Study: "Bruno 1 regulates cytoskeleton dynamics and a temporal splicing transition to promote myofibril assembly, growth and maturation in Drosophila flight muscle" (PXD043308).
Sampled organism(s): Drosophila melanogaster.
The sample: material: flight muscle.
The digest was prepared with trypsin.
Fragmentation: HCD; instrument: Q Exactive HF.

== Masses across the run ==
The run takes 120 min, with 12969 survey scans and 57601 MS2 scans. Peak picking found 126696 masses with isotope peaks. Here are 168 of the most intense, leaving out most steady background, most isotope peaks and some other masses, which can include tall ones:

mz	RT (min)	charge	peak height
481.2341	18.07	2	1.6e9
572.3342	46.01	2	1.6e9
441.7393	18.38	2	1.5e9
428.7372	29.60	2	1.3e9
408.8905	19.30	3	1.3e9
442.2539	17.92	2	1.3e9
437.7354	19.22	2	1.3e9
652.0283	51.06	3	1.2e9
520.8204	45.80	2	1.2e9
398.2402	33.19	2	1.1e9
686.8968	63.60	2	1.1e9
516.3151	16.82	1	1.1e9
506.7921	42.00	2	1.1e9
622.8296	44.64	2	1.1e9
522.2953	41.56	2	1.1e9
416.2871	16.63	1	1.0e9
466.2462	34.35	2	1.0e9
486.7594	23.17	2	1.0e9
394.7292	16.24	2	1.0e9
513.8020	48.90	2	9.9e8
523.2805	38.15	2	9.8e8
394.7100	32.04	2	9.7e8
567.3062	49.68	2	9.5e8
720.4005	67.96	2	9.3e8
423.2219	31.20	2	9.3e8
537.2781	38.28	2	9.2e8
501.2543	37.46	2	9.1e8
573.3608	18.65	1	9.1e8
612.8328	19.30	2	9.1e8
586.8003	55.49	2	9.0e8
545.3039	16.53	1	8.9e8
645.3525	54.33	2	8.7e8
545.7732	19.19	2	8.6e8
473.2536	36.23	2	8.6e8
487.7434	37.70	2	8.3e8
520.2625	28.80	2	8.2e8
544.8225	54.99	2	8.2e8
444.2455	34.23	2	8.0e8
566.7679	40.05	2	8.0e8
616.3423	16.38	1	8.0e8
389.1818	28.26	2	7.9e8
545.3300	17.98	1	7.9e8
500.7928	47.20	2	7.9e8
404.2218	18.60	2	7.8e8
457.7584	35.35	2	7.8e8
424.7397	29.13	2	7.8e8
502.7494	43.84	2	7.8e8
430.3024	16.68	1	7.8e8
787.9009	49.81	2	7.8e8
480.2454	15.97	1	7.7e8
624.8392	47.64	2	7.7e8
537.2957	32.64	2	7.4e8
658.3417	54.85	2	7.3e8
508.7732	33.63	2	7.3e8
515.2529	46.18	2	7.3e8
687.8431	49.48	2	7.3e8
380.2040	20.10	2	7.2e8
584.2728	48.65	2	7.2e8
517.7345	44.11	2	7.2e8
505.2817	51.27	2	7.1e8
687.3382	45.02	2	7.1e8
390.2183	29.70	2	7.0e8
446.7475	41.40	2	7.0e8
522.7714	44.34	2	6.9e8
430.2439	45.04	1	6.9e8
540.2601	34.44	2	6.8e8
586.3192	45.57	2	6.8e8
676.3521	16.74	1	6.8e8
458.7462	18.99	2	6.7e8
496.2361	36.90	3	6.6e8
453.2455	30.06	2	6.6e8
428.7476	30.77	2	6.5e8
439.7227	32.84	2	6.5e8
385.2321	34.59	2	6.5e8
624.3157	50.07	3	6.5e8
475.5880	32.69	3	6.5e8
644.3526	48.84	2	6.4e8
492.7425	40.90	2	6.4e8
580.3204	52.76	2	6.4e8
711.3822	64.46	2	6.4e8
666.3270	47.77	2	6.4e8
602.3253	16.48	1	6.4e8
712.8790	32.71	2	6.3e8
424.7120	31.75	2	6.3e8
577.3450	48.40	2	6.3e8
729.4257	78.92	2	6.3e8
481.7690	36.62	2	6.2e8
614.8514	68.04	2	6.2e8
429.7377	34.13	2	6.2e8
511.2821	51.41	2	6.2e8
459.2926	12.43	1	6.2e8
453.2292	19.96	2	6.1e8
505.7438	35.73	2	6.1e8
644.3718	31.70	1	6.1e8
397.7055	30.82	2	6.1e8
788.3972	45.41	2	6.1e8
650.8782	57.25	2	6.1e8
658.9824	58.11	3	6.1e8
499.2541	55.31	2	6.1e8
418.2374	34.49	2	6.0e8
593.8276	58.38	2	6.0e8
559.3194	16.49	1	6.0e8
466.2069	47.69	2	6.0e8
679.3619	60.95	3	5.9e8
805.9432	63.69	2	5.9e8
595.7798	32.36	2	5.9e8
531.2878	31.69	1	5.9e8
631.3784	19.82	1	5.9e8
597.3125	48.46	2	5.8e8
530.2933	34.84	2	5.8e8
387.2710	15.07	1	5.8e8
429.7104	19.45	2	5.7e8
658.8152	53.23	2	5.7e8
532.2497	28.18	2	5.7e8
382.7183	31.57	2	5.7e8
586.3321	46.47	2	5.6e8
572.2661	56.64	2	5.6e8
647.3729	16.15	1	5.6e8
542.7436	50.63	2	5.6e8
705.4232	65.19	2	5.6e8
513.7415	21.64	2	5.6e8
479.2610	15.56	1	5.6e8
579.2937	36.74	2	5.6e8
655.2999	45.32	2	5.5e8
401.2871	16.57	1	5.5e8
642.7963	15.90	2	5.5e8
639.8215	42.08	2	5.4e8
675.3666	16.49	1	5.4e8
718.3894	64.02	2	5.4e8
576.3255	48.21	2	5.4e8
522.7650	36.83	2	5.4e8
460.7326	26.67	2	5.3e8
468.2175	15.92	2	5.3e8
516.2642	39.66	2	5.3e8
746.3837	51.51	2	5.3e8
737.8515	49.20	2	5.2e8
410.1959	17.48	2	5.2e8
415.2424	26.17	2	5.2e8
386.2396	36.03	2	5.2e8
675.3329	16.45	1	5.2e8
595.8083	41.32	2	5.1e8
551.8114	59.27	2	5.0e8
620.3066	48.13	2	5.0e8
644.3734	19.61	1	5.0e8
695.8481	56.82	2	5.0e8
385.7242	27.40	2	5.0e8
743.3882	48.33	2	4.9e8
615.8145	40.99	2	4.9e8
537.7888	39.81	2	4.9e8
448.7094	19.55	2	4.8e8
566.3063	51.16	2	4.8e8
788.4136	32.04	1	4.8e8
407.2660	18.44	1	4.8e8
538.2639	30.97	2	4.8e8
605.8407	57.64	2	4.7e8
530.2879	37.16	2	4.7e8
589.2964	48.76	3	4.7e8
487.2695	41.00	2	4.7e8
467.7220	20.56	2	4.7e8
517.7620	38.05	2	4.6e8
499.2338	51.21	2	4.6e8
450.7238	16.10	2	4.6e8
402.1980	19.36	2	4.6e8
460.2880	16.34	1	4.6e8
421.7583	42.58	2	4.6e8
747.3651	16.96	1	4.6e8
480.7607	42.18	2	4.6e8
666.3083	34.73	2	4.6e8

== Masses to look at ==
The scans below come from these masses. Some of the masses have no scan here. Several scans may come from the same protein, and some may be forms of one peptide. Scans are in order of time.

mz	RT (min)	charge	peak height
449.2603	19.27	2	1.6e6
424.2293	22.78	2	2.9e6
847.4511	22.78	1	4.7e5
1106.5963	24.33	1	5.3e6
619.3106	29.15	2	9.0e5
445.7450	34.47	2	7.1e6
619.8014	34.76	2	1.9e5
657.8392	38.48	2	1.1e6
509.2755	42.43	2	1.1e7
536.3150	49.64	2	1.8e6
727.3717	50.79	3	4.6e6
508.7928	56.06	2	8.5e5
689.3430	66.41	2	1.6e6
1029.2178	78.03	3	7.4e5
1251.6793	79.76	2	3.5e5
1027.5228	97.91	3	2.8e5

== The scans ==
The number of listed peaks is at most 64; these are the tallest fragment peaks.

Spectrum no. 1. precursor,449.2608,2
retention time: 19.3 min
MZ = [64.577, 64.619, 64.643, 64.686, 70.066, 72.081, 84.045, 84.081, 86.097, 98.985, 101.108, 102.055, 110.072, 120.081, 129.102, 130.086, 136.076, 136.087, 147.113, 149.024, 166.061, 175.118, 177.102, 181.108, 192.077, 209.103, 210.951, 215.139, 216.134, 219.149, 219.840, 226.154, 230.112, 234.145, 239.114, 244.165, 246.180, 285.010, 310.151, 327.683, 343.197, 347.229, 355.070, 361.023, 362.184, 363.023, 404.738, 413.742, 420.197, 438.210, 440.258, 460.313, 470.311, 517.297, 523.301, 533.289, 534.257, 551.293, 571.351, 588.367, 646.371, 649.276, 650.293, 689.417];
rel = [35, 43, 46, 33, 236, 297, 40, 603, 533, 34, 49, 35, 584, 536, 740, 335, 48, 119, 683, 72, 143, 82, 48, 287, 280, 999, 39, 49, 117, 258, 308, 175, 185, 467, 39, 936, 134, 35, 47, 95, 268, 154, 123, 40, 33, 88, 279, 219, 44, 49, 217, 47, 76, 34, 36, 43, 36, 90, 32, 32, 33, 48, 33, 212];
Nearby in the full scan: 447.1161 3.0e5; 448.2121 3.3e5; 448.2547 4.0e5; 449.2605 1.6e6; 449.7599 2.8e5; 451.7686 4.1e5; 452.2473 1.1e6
Ions assigned: b2 209.103 | y1-H2O 129.102 | y1 147.113 | K-NH3 immonium 84.081 | H immonium 110.072 | L/I immonium 86.097 | y2 234.145 | y1-NH3 130.086 | a2 181.108 | y7-H2O++ 404.738 | int. TQL 343.197 | y7++ 413.742 | precursor-H2O++ 440.258 | y6 689.417 | int. TQ 230.112 | y3 347.229 | y2-H2O 216.134 | b5 551.293 | b4 438.210 | K immonium 101.108 | b3 310.151 | y4 460.313 | b4-H2O 420.197 | Q-NH3 immonium 84.045 | int. HT 239.114 | a5 523.301 | b6-H2O 646.371 | y5 588.367 | y5-NH3 571.351
Ranked matches:
1) AHTQLLSK | confident
From: Puromycin-sensitive aminopeptidase (Psa-RC, E8NH92)

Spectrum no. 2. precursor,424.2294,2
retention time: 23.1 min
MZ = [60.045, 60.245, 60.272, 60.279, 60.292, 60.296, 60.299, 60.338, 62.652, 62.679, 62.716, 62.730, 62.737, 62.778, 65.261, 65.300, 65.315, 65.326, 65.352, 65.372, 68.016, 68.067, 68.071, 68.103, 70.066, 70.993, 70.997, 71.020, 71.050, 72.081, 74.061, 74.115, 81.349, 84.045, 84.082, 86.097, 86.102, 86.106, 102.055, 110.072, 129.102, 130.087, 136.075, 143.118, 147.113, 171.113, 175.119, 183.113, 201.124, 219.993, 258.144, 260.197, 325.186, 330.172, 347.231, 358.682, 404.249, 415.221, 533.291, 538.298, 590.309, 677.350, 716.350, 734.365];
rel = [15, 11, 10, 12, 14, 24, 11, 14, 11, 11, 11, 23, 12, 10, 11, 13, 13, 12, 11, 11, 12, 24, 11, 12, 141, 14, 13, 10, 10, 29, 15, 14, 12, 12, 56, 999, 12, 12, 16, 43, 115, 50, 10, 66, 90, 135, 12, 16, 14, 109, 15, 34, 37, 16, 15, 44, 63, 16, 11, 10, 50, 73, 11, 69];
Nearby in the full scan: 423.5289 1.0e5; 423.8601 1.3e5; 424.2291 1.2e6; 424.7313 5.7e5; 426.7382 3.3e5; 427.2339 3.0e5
Ions assigned: L/I immonium 86.097 | b2 171.113 | y1-H2O 129.102 | y1 147.113 | y7 677.350 | y8 734.365 | a2 143.118 | y4 404.249 | K-NH3 immonium 84.082 | y1-NH3 130.087 | y6 590.309 | y8-H2O++ 358.682 | y2 260.197 | int. SL-H2O 183.113 | precursor-H2O++ 415.221 | E immonium 102.055 | y7-H2O++ 330.172 | S immonium 60.045 | y3 347.231 | b3 258.144 | int. SL 201.124 | E-H2O immonium 84.045 | y5 533.291 | y8-H2O 716.350
Ranked matches:
1) LGSGEGSLK | confident
From: LD24471p (LD24471, O77477)

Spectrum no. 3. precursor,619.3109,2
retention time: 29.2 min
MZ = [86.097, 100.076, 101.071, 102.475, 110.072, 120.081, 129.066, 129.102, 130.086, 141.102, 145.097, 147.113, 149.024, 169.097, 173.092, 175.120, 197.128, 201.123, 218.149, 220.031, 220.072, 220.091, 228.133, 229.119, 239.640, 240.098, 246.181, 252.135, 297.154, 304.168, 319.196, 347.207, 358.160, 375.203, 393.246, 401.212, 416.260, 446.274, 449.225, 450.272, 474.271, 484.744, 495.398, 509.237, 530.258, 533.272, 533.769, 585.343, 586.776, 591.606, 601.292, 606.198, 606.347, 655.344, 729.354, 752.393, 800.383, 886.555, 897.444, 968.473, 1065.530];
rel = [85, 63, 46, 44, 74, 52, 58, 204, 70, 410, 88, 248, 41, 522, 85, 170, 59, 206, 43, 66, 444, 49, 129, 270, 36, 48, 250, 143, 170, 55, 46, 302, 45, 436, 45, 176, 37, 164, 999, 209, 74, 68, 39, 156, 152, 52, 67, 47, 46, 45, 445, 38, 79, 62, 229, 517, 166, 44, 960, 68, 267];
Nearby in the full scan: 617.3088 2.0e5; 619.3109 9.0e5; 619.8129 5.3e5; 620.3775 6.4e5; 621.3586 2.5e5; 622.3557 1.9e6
Ions assigned: y8++ 449.225 | y8 897.444 | y5 601.292 | y10 1065.530 | y6 729.354 | y3 401.212 | int. PAQ 297.154 | y1 175.120 | y7 800.383 | y4 530.258 | b3-H2O 252.135 | a2 145.097 | b2 173.092 | y9++ 484.744 | y9 968.473 | y10++ isotope 533.769 | y10++ 533.272 | Q immonium 101.071
Ranked matches:
1) ATPAPAQAEPER | confident
From: Dolichyl-P-Man:Man5GlcNAc2-PP-dolichol alpha-1,3-mannosyltransferase l(2)not2 (l(2)not2, P82149) (or a close relative)

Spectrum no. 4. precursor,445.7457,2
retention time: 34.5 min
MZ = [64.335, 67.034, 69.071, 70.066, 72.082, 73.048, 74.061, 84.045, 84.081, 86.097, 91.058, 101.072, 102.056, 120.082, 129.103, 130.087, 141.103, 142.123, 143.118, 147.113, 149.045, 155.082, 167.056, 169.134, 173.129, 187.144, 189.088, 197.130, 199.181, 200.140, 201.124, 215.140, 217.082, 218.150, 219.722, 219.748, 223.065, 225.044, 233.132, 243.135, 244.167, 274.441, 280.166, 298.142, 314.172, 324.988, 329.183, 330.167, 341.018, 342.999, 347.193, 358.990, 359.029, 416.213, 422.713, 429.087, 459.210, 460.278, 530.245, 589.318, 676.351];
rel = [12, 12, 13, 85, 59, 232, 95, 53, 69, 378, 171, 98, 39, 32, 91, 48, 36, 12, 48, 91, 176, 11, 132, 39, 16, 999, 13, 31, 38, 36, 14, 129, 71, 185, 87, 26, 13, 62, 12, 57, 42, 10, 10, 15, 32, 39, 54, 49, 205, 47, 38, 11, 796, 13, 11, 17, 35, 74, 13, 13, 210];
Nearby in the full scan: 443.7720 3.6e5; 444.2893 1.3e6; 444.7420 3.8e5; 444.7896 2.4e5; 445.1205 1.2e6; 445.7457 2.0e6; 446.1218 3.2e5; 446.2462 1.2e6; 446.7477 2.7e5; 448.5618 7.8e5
Ions assigned: a2 187.144 | L/I immonium 86.097 | y6 676.351 | y2 218.150 | b2 215.140 | a1 74.061 | y1 147.113 | y1-H2O 129.103 | y4 460.278 | int. SE 217.082 | K-NH3 immonium 84.081 | int. EL 243.135 | y3-H2O 329.183 | E-H2O immonium 84.045 | y3-NH3 330.167 | y1-NH3 130.087 | E immonium 102.056 | y3 347.193 | y2-H2O 200.140 | int. SELE 459.210 | int. LEA 314.172 | b2-H2O 197.130 | y2-NH3 201.124 | int. SE-CO 189.088 | y5 589.318
Ranked matches:
1) TLSELEAK | confident
From: LD24471p (LD24471, O77477)

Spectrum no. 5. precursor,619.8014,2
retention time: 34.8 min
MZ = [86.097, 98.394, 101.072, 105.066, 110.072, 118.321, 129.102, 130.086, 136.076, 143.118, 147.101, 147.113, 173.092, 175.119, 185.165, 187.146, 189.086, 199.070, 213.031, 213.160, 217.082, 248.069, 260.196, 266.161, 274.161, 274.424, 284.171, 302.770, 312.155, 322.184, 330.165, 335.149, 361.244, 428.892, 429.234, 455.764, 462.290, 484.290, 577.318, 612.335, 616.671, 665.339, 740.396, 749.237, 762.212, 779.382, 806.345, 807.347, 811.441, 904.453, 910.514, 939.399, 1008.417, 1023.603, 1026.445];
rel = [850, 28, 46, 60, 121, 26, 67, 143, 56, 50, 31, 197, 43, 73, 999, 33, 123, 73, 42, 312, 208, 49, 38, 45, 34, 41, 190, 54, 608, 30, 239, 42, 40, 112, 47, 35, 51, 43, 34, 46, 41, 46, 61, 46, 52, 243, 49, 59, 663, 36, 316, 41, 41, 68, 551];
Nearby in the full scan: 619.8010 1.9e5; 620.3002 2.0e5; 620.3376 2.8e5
Ions assigned: a2 185.165 | L/I immonium 86.097 | y9 1026.445 | b2 213.160 | y7 779.382 | int. DT 217.082 | y1 147.113 | y1-NH3 130.086 | int. DT-CO 189.086 | int. DT-H2O 199.070 | y1-H2O 129.102 | y4 462.290 | int. SC[Carbamidomethyl] 248.069 | y9-H2O 1008.417 | y8 939.399 | y3 361.244 | y2 260.196 | y5 577.318
Ranked matches:
1) LVSC[Carbamidomethyl]SDDTTIK | confident
From: Probable cytosolic iron-sulfur protein assembly protein Ciao1 (Ciao1, Q7K1Y4)

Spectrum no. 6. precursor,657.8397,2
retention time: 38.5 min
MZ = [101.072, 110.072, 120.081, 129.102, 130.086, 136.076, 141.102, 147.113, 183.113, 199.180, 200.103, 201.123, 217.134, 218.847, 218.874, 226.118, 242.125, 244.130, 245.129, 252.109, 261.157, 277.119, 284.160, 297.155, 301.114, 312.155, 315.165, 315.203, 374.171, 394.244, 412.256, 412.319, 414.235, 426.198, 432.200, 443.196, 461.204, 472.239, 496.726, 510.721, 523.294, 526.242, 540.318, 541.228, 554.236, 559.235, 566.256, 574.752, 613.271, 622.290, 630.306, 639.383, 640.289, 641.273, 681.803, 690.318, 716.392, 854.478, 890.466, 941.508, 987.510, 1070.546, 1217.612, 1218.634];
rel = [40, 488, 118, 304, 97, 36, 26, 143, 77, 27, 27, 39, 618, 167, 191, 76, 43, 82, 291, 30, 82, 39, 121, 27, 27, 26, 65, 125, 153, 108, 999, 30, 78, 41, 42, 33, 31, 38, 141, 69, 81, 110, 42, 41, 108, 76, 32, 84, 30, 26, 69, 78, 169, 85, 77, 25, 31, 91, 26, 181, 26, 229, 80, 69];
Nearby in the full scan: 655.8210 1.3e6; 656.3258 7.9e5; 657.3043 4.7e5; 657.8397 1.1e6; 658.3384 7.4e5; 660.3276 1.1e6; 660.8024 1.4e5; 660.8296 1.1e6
Ions assigned: y4 412.256 | a2 217.134 | y1-H2O 129.102 | b2 245.129 | y10 1070.546 | y9 941.508 | b3 374.171 | y1 147.113 | y3 315.203 | F immonium 120.081 | y4-H2O 394.244 | y1-NH3 130.086 | y8 854.478 | y5-NH3 523.294 | y11 1217.612 | y6 639.383 | int. QP 226.118 | int. SQV 315.165 | y5 540.318 | Q immonium 101.072 | y2-NH3 201.123 | int. FE 277.119 | b4-H2O 443.196 | b4 461.204 | int. SQV-H2O 297.155
Ranked matches:
1) PFESSQVQPPAK | confident
From: LD24471p (LD24471, O77477)

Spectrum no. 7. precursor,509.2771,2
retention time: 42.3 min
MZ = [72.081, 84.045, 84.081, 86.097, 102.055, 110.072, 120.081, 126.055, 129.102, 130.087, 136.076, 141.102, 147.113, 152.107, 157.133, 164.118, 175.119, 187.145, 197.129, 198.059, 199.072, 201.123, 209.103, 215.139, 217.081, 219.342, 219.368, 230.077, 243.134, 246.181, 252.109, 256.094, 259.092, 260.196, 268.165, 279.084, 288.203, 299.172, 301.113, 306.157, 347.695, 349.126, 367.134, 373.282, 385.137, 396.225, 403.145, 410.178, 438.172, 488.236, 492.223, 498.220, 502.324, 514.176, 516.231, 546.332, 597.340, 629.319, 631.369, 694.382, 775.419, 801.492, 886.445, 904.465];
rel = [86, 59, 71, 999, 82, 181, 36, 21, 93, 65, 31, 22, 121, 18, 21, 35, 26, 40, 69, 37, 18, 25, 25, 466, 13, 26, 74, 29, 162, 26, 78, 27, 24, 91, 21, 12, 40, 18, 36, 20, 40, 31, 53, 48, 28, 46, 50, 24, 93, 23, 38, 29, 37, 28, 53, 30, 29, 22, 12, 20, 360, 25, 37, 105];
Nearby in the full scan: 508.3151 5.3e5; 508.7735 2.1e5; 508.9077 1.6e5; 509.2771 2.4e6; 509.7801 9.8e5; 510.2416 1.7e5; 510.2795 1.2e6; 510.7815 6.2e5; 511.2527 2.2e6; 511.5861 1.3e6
Ions assigned: L/I immonium 86.097 | a2 215.139 | y7 775.419 | b2 243.134 | y1 147.113 | y8 904.465 | y1-H2O 129.102 | y2 260.196 | E immonium 102.055 | K-NH3 immonium 84.081 | y1-NH3 130.087 | E-H2O immonium 84.045 | b5 516.231 | int. EGSE 403.145 | y3 373.282 | y4 502.324 | y8-H2O 886.445 | b5-H2O 498.220 | int. EE 259.092 | a5 488.236 | int. SE-H2O 199.072 | int. SE 217.081 | y5 631.369
Ranked matches:
1) LEGSEELLK | confident
From: LD24471p (LD24471, O77477)

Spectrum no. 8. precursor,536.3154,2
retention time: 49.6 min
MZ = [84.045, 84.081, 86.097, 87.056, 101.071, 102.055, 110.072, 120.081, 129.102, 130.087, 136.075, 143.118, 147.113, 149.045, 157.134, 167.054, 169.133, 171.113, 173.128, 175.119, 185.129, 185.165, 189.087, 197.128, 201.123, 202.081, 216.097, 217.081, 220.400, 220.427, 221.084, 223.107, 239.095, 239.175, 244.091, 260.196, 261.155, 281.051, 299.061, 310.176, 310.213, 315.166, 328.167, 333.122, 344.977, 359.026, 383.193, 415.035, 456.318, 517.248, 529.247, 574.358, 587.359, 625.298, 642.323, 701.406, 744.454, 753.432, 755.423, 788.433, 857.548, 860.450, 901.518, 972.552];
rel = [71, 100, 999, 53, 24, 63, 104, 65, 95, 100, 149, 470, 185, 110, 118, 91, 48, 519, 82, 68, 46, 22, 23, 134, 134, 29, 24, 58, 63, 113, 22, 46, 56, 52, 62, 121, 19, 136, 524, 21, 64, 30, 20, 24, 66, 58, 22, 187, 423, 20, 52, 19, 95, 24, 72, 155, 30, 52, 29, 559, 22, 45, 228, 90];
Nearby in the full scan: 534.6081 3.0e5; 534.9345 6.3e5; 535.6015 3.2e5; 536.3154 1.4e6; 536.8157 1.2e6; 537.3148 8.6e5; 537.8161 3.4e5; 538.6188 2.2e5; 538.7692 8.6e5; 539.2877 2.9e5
Ions assigned: L/I immonium 86.097 | y7 788.433 | b2 171.113 | a2 143.118 | y4 456.318 | y8 901.518 | y1 147.113 | y6 701.406 | int. LS 201.123 | int. PV 197.128 | y2 260.196 | int. AL-CO 157.134 | y1-NH3 130.087 | K-NH3 immonium 84.081 | y5 587.359 | y1-H2O 129.102 | y9 972.552 | int. LS-CO 173.128 | int. PVI 310.213 | N immonium 87.056 | int. PV-CO 169.133 | int. AL 185.129 | int. LSN 315.166 | int. SN 202.081 | int. SNM 333.122 | int. MPV 328.167
Ranked matches:
1) VALSNMPVIK | confident
From: Puromycin-sensitive aminopeptidase (Psa-RC, E8NH92)

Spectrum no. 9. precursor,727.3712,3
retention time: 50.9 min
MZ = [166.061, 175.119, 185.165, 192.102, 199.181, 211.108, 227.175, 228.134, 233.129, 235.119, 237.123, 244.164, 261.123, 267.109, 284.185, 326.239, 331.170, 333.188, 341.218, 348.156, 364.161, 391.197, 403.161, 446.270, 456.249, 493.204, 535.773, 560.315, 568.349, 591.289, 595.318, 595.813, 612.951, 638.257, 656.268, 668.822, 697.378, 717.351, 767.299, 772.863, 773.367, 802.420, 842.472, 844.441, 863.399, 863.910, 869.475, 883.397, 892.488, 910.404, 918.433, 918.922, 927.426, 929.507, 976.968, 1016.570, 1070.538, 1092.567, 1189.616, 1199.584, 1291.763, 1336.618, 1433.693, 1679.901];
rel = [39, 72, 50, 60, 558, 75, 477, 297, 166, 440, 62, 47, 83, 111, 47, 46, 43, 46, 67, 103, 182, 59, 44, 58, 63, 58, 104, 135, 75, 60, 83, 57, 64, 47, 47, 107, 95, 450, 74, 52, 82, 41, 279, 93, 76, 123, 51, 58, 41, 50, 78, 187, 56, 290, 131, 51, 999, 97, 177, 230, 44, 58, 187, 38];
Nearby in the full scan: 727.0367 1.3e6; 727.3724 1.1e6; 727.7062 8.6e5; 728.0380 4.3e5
Ions assigned: no ion series assigned
Ranked matches: no peptide assigned

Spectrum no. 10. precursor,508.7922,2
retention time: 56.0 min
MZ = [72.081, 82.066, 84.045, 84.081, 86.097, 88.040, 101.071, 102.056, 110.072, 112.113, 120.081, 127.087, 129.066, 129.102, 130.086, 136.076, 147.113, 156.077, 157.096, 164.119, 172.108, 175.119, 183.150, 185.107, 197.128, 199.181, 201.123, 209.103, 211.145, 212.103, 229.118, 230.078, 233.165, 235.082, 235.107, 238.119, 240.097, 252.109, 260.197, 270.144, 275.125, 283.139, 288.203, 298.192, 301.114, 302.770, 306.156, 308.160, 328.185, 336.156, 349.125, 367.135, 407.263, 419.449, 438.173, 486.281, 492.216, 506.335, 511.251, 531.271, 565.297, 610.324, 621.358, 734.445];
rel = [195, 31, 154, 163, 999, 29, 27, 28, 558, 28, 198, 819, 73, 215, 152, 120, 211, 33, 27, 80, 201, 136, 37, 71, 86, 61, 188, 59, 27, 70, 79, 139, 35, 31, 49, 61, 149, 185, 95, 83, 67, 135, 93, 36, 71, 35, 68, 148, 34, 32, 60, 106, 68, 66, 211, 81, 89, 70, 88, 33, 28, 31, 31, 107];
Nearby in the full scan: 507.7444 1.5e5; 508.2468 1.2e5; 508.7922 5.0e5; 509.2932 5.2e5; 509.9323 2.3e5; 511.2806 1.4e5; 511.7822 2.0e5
Ions assigned: L/I immonium 86.097 | y1-H2O 129.102 | y1 147.113 | F immonium 120.081 | V immonium 72.081 | K-NH3 immonium 84.081 | y1-NH3 130.086 | Y immonium 136.076 | b4 511.251 | y4 506.335 | y3 407.263 | b2 235.107 | b5 610.324
Ranked matches:
1) SFYIVLFK | probable
From: BcDNA.GH11023 (Nulp1, Q9Y109)

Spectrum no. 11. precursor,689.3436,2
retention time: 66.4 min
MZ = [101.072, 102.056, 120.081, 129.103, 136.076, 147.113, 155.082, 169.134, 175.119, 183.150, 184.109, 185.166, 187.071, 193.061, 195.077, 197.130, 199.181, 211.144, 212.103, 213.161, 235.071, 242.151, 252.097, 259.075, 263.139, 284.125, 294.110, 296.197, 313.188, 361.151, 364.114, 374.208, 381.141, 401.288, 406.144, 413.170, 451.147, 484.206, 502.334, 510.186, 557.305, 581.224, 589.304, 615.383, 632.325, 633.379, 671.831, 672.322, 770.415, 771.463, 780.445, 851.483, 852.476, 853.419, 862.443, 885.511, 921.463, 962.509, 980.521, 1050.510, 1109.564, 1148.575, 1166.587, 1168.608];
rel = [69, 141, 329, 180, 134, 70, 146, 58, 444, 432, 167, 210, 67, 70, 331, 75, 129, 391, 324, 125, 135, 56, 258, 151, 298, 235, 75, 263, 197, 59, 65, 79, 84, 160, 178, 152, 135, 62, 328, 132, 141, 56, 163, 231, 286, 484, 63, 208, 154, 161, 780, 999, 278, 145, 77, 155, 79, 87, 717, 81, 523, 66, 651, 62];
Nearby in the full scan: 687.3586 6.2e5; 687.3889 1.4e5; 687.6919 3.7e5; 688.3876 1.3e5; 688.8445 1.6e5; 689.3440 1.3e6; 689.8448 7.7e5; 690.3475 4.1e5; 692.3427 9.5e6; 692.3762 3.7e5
Ions assigned: y7 851.483 | y6 780.445 | y8 980.521 | y10 1166.587 | y9 1109.564 | y5 633.379 | y1 175.119 | b2-NH3 195.077 | F immonium 120.081 | y4 502.334 | b2 212.103 | y11++ 632.325 | b3-NH3 252.097 | int. PGE 284.125 | a2 184.109 | y3 401.288 | int. PGEE 413.170 | int. PG 155.082 | E immonium 102.056 | b5-NH3 510.186 | y8-H2O 962.509 | b4-NH3 381.141 | int. GE 187.071 | y10-H2O 1148.575 | int. PGEEA 484.206 | b6-NH3 581.224
Ranked matches:
1) NPGEEAFMTLLR | confident
From: RE03721p (Timm29, Q9W4R8)

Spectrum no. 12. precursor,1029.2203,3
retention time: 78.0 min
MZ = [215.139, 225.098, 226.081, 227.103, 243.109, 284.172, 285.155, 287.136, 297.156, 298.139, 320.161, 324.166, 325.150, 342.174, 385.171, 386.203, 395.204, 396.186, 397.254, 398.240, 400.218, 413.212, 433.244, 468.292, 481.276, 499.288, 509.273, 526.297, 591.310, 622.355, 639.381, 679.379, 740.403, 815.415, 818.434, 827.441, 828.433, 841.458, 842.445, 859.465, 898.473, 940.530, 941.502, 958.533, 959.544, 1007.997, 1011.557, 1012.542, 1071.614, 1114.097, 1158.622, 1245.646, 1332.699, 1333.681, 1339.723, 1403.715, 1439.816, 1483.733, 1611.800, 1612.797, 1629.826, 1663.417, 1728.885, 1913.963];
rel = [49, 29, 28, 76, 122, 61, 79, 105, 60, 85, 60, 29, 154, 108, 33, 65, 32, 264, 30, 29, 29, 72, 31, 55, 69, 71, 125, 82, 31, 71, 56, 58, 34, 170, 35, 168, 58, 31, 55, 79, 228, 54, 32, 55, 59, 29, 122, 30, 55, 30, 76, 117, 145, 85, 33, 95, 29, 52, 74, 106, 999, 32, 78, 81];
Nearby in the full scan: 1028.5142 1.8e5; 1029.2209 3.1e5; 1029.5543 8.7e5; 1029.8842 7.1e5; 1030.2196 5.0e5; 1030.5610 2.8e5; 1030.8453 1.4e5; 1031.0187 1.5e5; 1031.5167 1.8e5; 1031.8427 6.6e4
Ions assigned: y16 1629.826 | b4-NH3 396.186 | y9 898.473 | y16++ 815.415 | y8 827.441 | b3-NH3 325.150 | y13 1332.699 | b5-NH3 509.273 | y10 1011.557 | b2 243.109 | y12 1245.646 | b3 342.174 | y16-NH3 1612.797 | int. TGQ 287.136 | y14 1403.715 | int. PEA 298.139 | b5 526.297 | y19 1913.963 | int. NVA 285.155 | b8 859.465 | y17 1728.885 | int. PE 227.103 | y11 1158.622 | y16-H2O 1611.800 | b4 413.212 | b6-NH3 622.355 | int. TGQV 386.203 | y2 284.172 | int. GYV 320.161 | b9 isotope 959.544 | b7-NH3 679.379 | b6 639.381 | b10 1071.614 | b9 958.533 | b8-NH3 842.445 | y4 468.292 | b9-H2O 940.530 | int. LT 215.139 | y7 740.403 | b13-H2O 1339.723 | int. PEAS 385.171 | b9-NH3 941.502 | b4-H2O 395.204 | int. LGYV 433.244 | b8-H2O 841.458 | y3 397.254 | y22++ 1114.097 | b3-H2O 324.166 | int. NVAL 398.240 | int. LTGQ 400.218 | y20++ 1007.997 | b2-H2O 225.098 | b2-NH3 226.081
Ranked matches:
1) QNVALLGYVLTGQVPEASSFLASNSAALHK | confident
From: LD24471p (LD24471, O77477)

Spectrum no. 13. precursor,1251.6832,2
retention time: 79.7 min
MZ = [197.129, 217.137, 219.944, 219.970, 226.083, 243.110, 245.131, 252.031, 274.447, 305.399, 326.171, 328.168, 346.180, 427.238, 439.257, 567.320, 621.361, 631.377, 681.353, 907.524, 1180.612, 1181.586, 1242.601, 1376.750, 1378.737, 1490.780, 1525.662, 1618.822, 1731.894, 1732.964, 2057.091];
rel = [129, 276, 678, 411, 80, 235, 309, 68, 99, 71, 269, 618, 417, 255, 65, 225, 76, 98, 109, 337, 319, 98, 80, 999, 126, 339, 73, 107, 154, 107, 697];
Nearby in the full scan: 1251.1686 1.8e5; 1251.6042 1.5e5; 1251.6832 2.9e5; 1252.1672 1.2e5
Ions assigned: y12 1376.750 | y18 2057.091 | b3-H2O 328.168 | b3 346.180 | y13 1490.780 | y7 907.524 | y10 1180.612 | b2 245.131 | a2 217.137 | int. PVE 326.171 | b4-H2O 427.238 | int. QN 243.110 | int. VP 197.129 | int. PVELQN 681.353 | y5 631.377 | int. PVEL 439.257
Ranked matches:
1) MITVPVELQNPVSADYLLTLER isolated at M+1 | probable
From: RE03721p (Timm29, Q9W4R8)

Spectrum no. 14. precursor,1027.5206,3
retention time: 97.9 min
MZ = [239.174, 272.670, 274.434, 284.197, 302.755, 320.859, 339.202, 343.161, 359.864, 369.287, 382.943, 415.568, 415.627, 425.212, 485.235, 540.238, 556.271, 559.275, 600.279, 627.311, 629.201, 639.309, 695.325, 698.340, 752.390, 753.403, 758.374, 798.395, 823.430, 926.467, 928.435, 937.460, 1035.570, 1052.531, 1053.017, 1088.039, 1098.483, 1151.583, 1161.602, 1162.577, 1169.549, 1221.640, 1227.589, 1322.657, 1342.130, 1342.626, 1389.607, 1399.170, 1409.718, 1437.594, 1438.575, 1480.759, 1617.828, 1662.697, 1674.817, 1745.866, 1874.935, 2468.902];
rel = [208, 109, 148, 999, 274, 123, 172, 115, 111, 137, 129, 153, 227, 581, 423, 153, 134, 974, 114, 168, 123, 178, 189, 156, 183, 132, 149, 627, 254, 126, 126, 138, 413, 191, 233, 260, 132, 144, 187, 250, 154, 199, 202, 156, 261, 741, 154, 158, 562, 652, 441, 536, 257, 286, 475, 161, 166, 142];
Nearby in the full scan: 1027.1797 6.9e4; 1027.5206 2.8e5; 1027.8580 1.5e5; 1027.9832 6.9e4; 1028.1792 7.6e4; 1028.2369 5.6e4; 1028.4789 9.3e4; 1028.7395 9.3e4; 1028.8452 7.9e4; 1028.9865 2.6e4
Ions assigned: b3 284.197 | y25++ isotope 1342.626 | y3 425.212 | y13 1409.718 | y14 1480.759 | y16 1674.817 | y9 1035.570 | y25++ 1342.130 | y21++ 1088.039 | y15 1617.828 | y7 823.430 | y11 1221.640 | y20++ 1052.531 | y22++ 1161.602 | y6 752.390 | y5 639.309 | y17 1745.866 | y4 540.238 | b7 758.374 | y18++ 937.460
Ranked matches:
1) LGLIDDMFAMVQAGHASTADVLALVDSYR isolated at M+1 | confident
From: Puromycin-sensitive aminopeptidase (Psa-RC, E8NH92)

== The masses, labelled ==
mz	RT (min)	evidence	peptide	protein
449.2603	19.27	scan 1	AHTQLLSK	Psa-RC
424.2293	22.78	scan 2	LGSGEGSLK	LD24471p (O77477)
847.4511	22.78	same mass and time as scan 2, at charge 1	LGSGEGSLK	LD24471p (O77477)
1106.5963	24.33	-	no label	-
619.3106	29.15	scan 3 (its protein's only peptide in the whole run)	ATPAPAQAEPER	l(2)not2 (or a close relative) (rests on one peptide)
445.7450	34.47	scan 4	TLSELEAK	LD24471p (O77477)
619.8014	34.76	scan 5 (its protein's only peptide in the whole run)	LVSC[Carbamidomethyl]SDDTTIK	Ciao1 (rests on one peptide)
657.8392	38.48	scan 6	PFESSQVQPPAK	LD24471p (O77477)
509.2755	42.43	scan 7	LEGSEELLK	LD24471p (O77477)
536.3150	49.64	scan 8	VALSNMPVIK	Psa-RC
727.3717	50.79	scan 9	no label	-
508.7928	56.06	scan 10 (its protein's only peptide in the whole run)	SFYIVLFK	Nulp1 (rests on one peptide)
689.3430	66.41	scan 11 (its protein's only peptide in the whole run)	NPGEEAFMTLLR	Timm29 (rests on one peptide)
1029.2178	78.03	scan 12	QNVALLGYVLTGQVPEASSFLASNSAALHK	LD24471p (O77477)
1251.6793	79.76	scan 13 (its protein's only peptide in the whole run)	MITVPVELQNPVSADYLLTLER isolated at M+1	Timm29 (rests on one peptide)
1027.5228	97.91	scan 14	LGLIDDMFAMVQAGHASTADVLALVDSYR isolated at M+1	Psa-RC

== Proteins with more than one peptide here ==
- Scans 1, 8 and 14: 3 peptides of Puromycin-sensitive aminopeptidase (Psa-RC, E8NH92). These scans cover residues 193-200, 376-385 and 779-807 of its 1075 residues.
- Scans 2, 4, 6, 7 and 12: 5 peptides of LD24471p (LD24471, O77477). These scans cover residues 166-177, 212-220, 224-253, 268-276 and 348-355 of its 406 residues.
- Scans 11 and 13: 2 peptides of RE03721p (Timm29, Q9W4R8). These scans cover residues 81-92 and 98-119 of its 191 residues.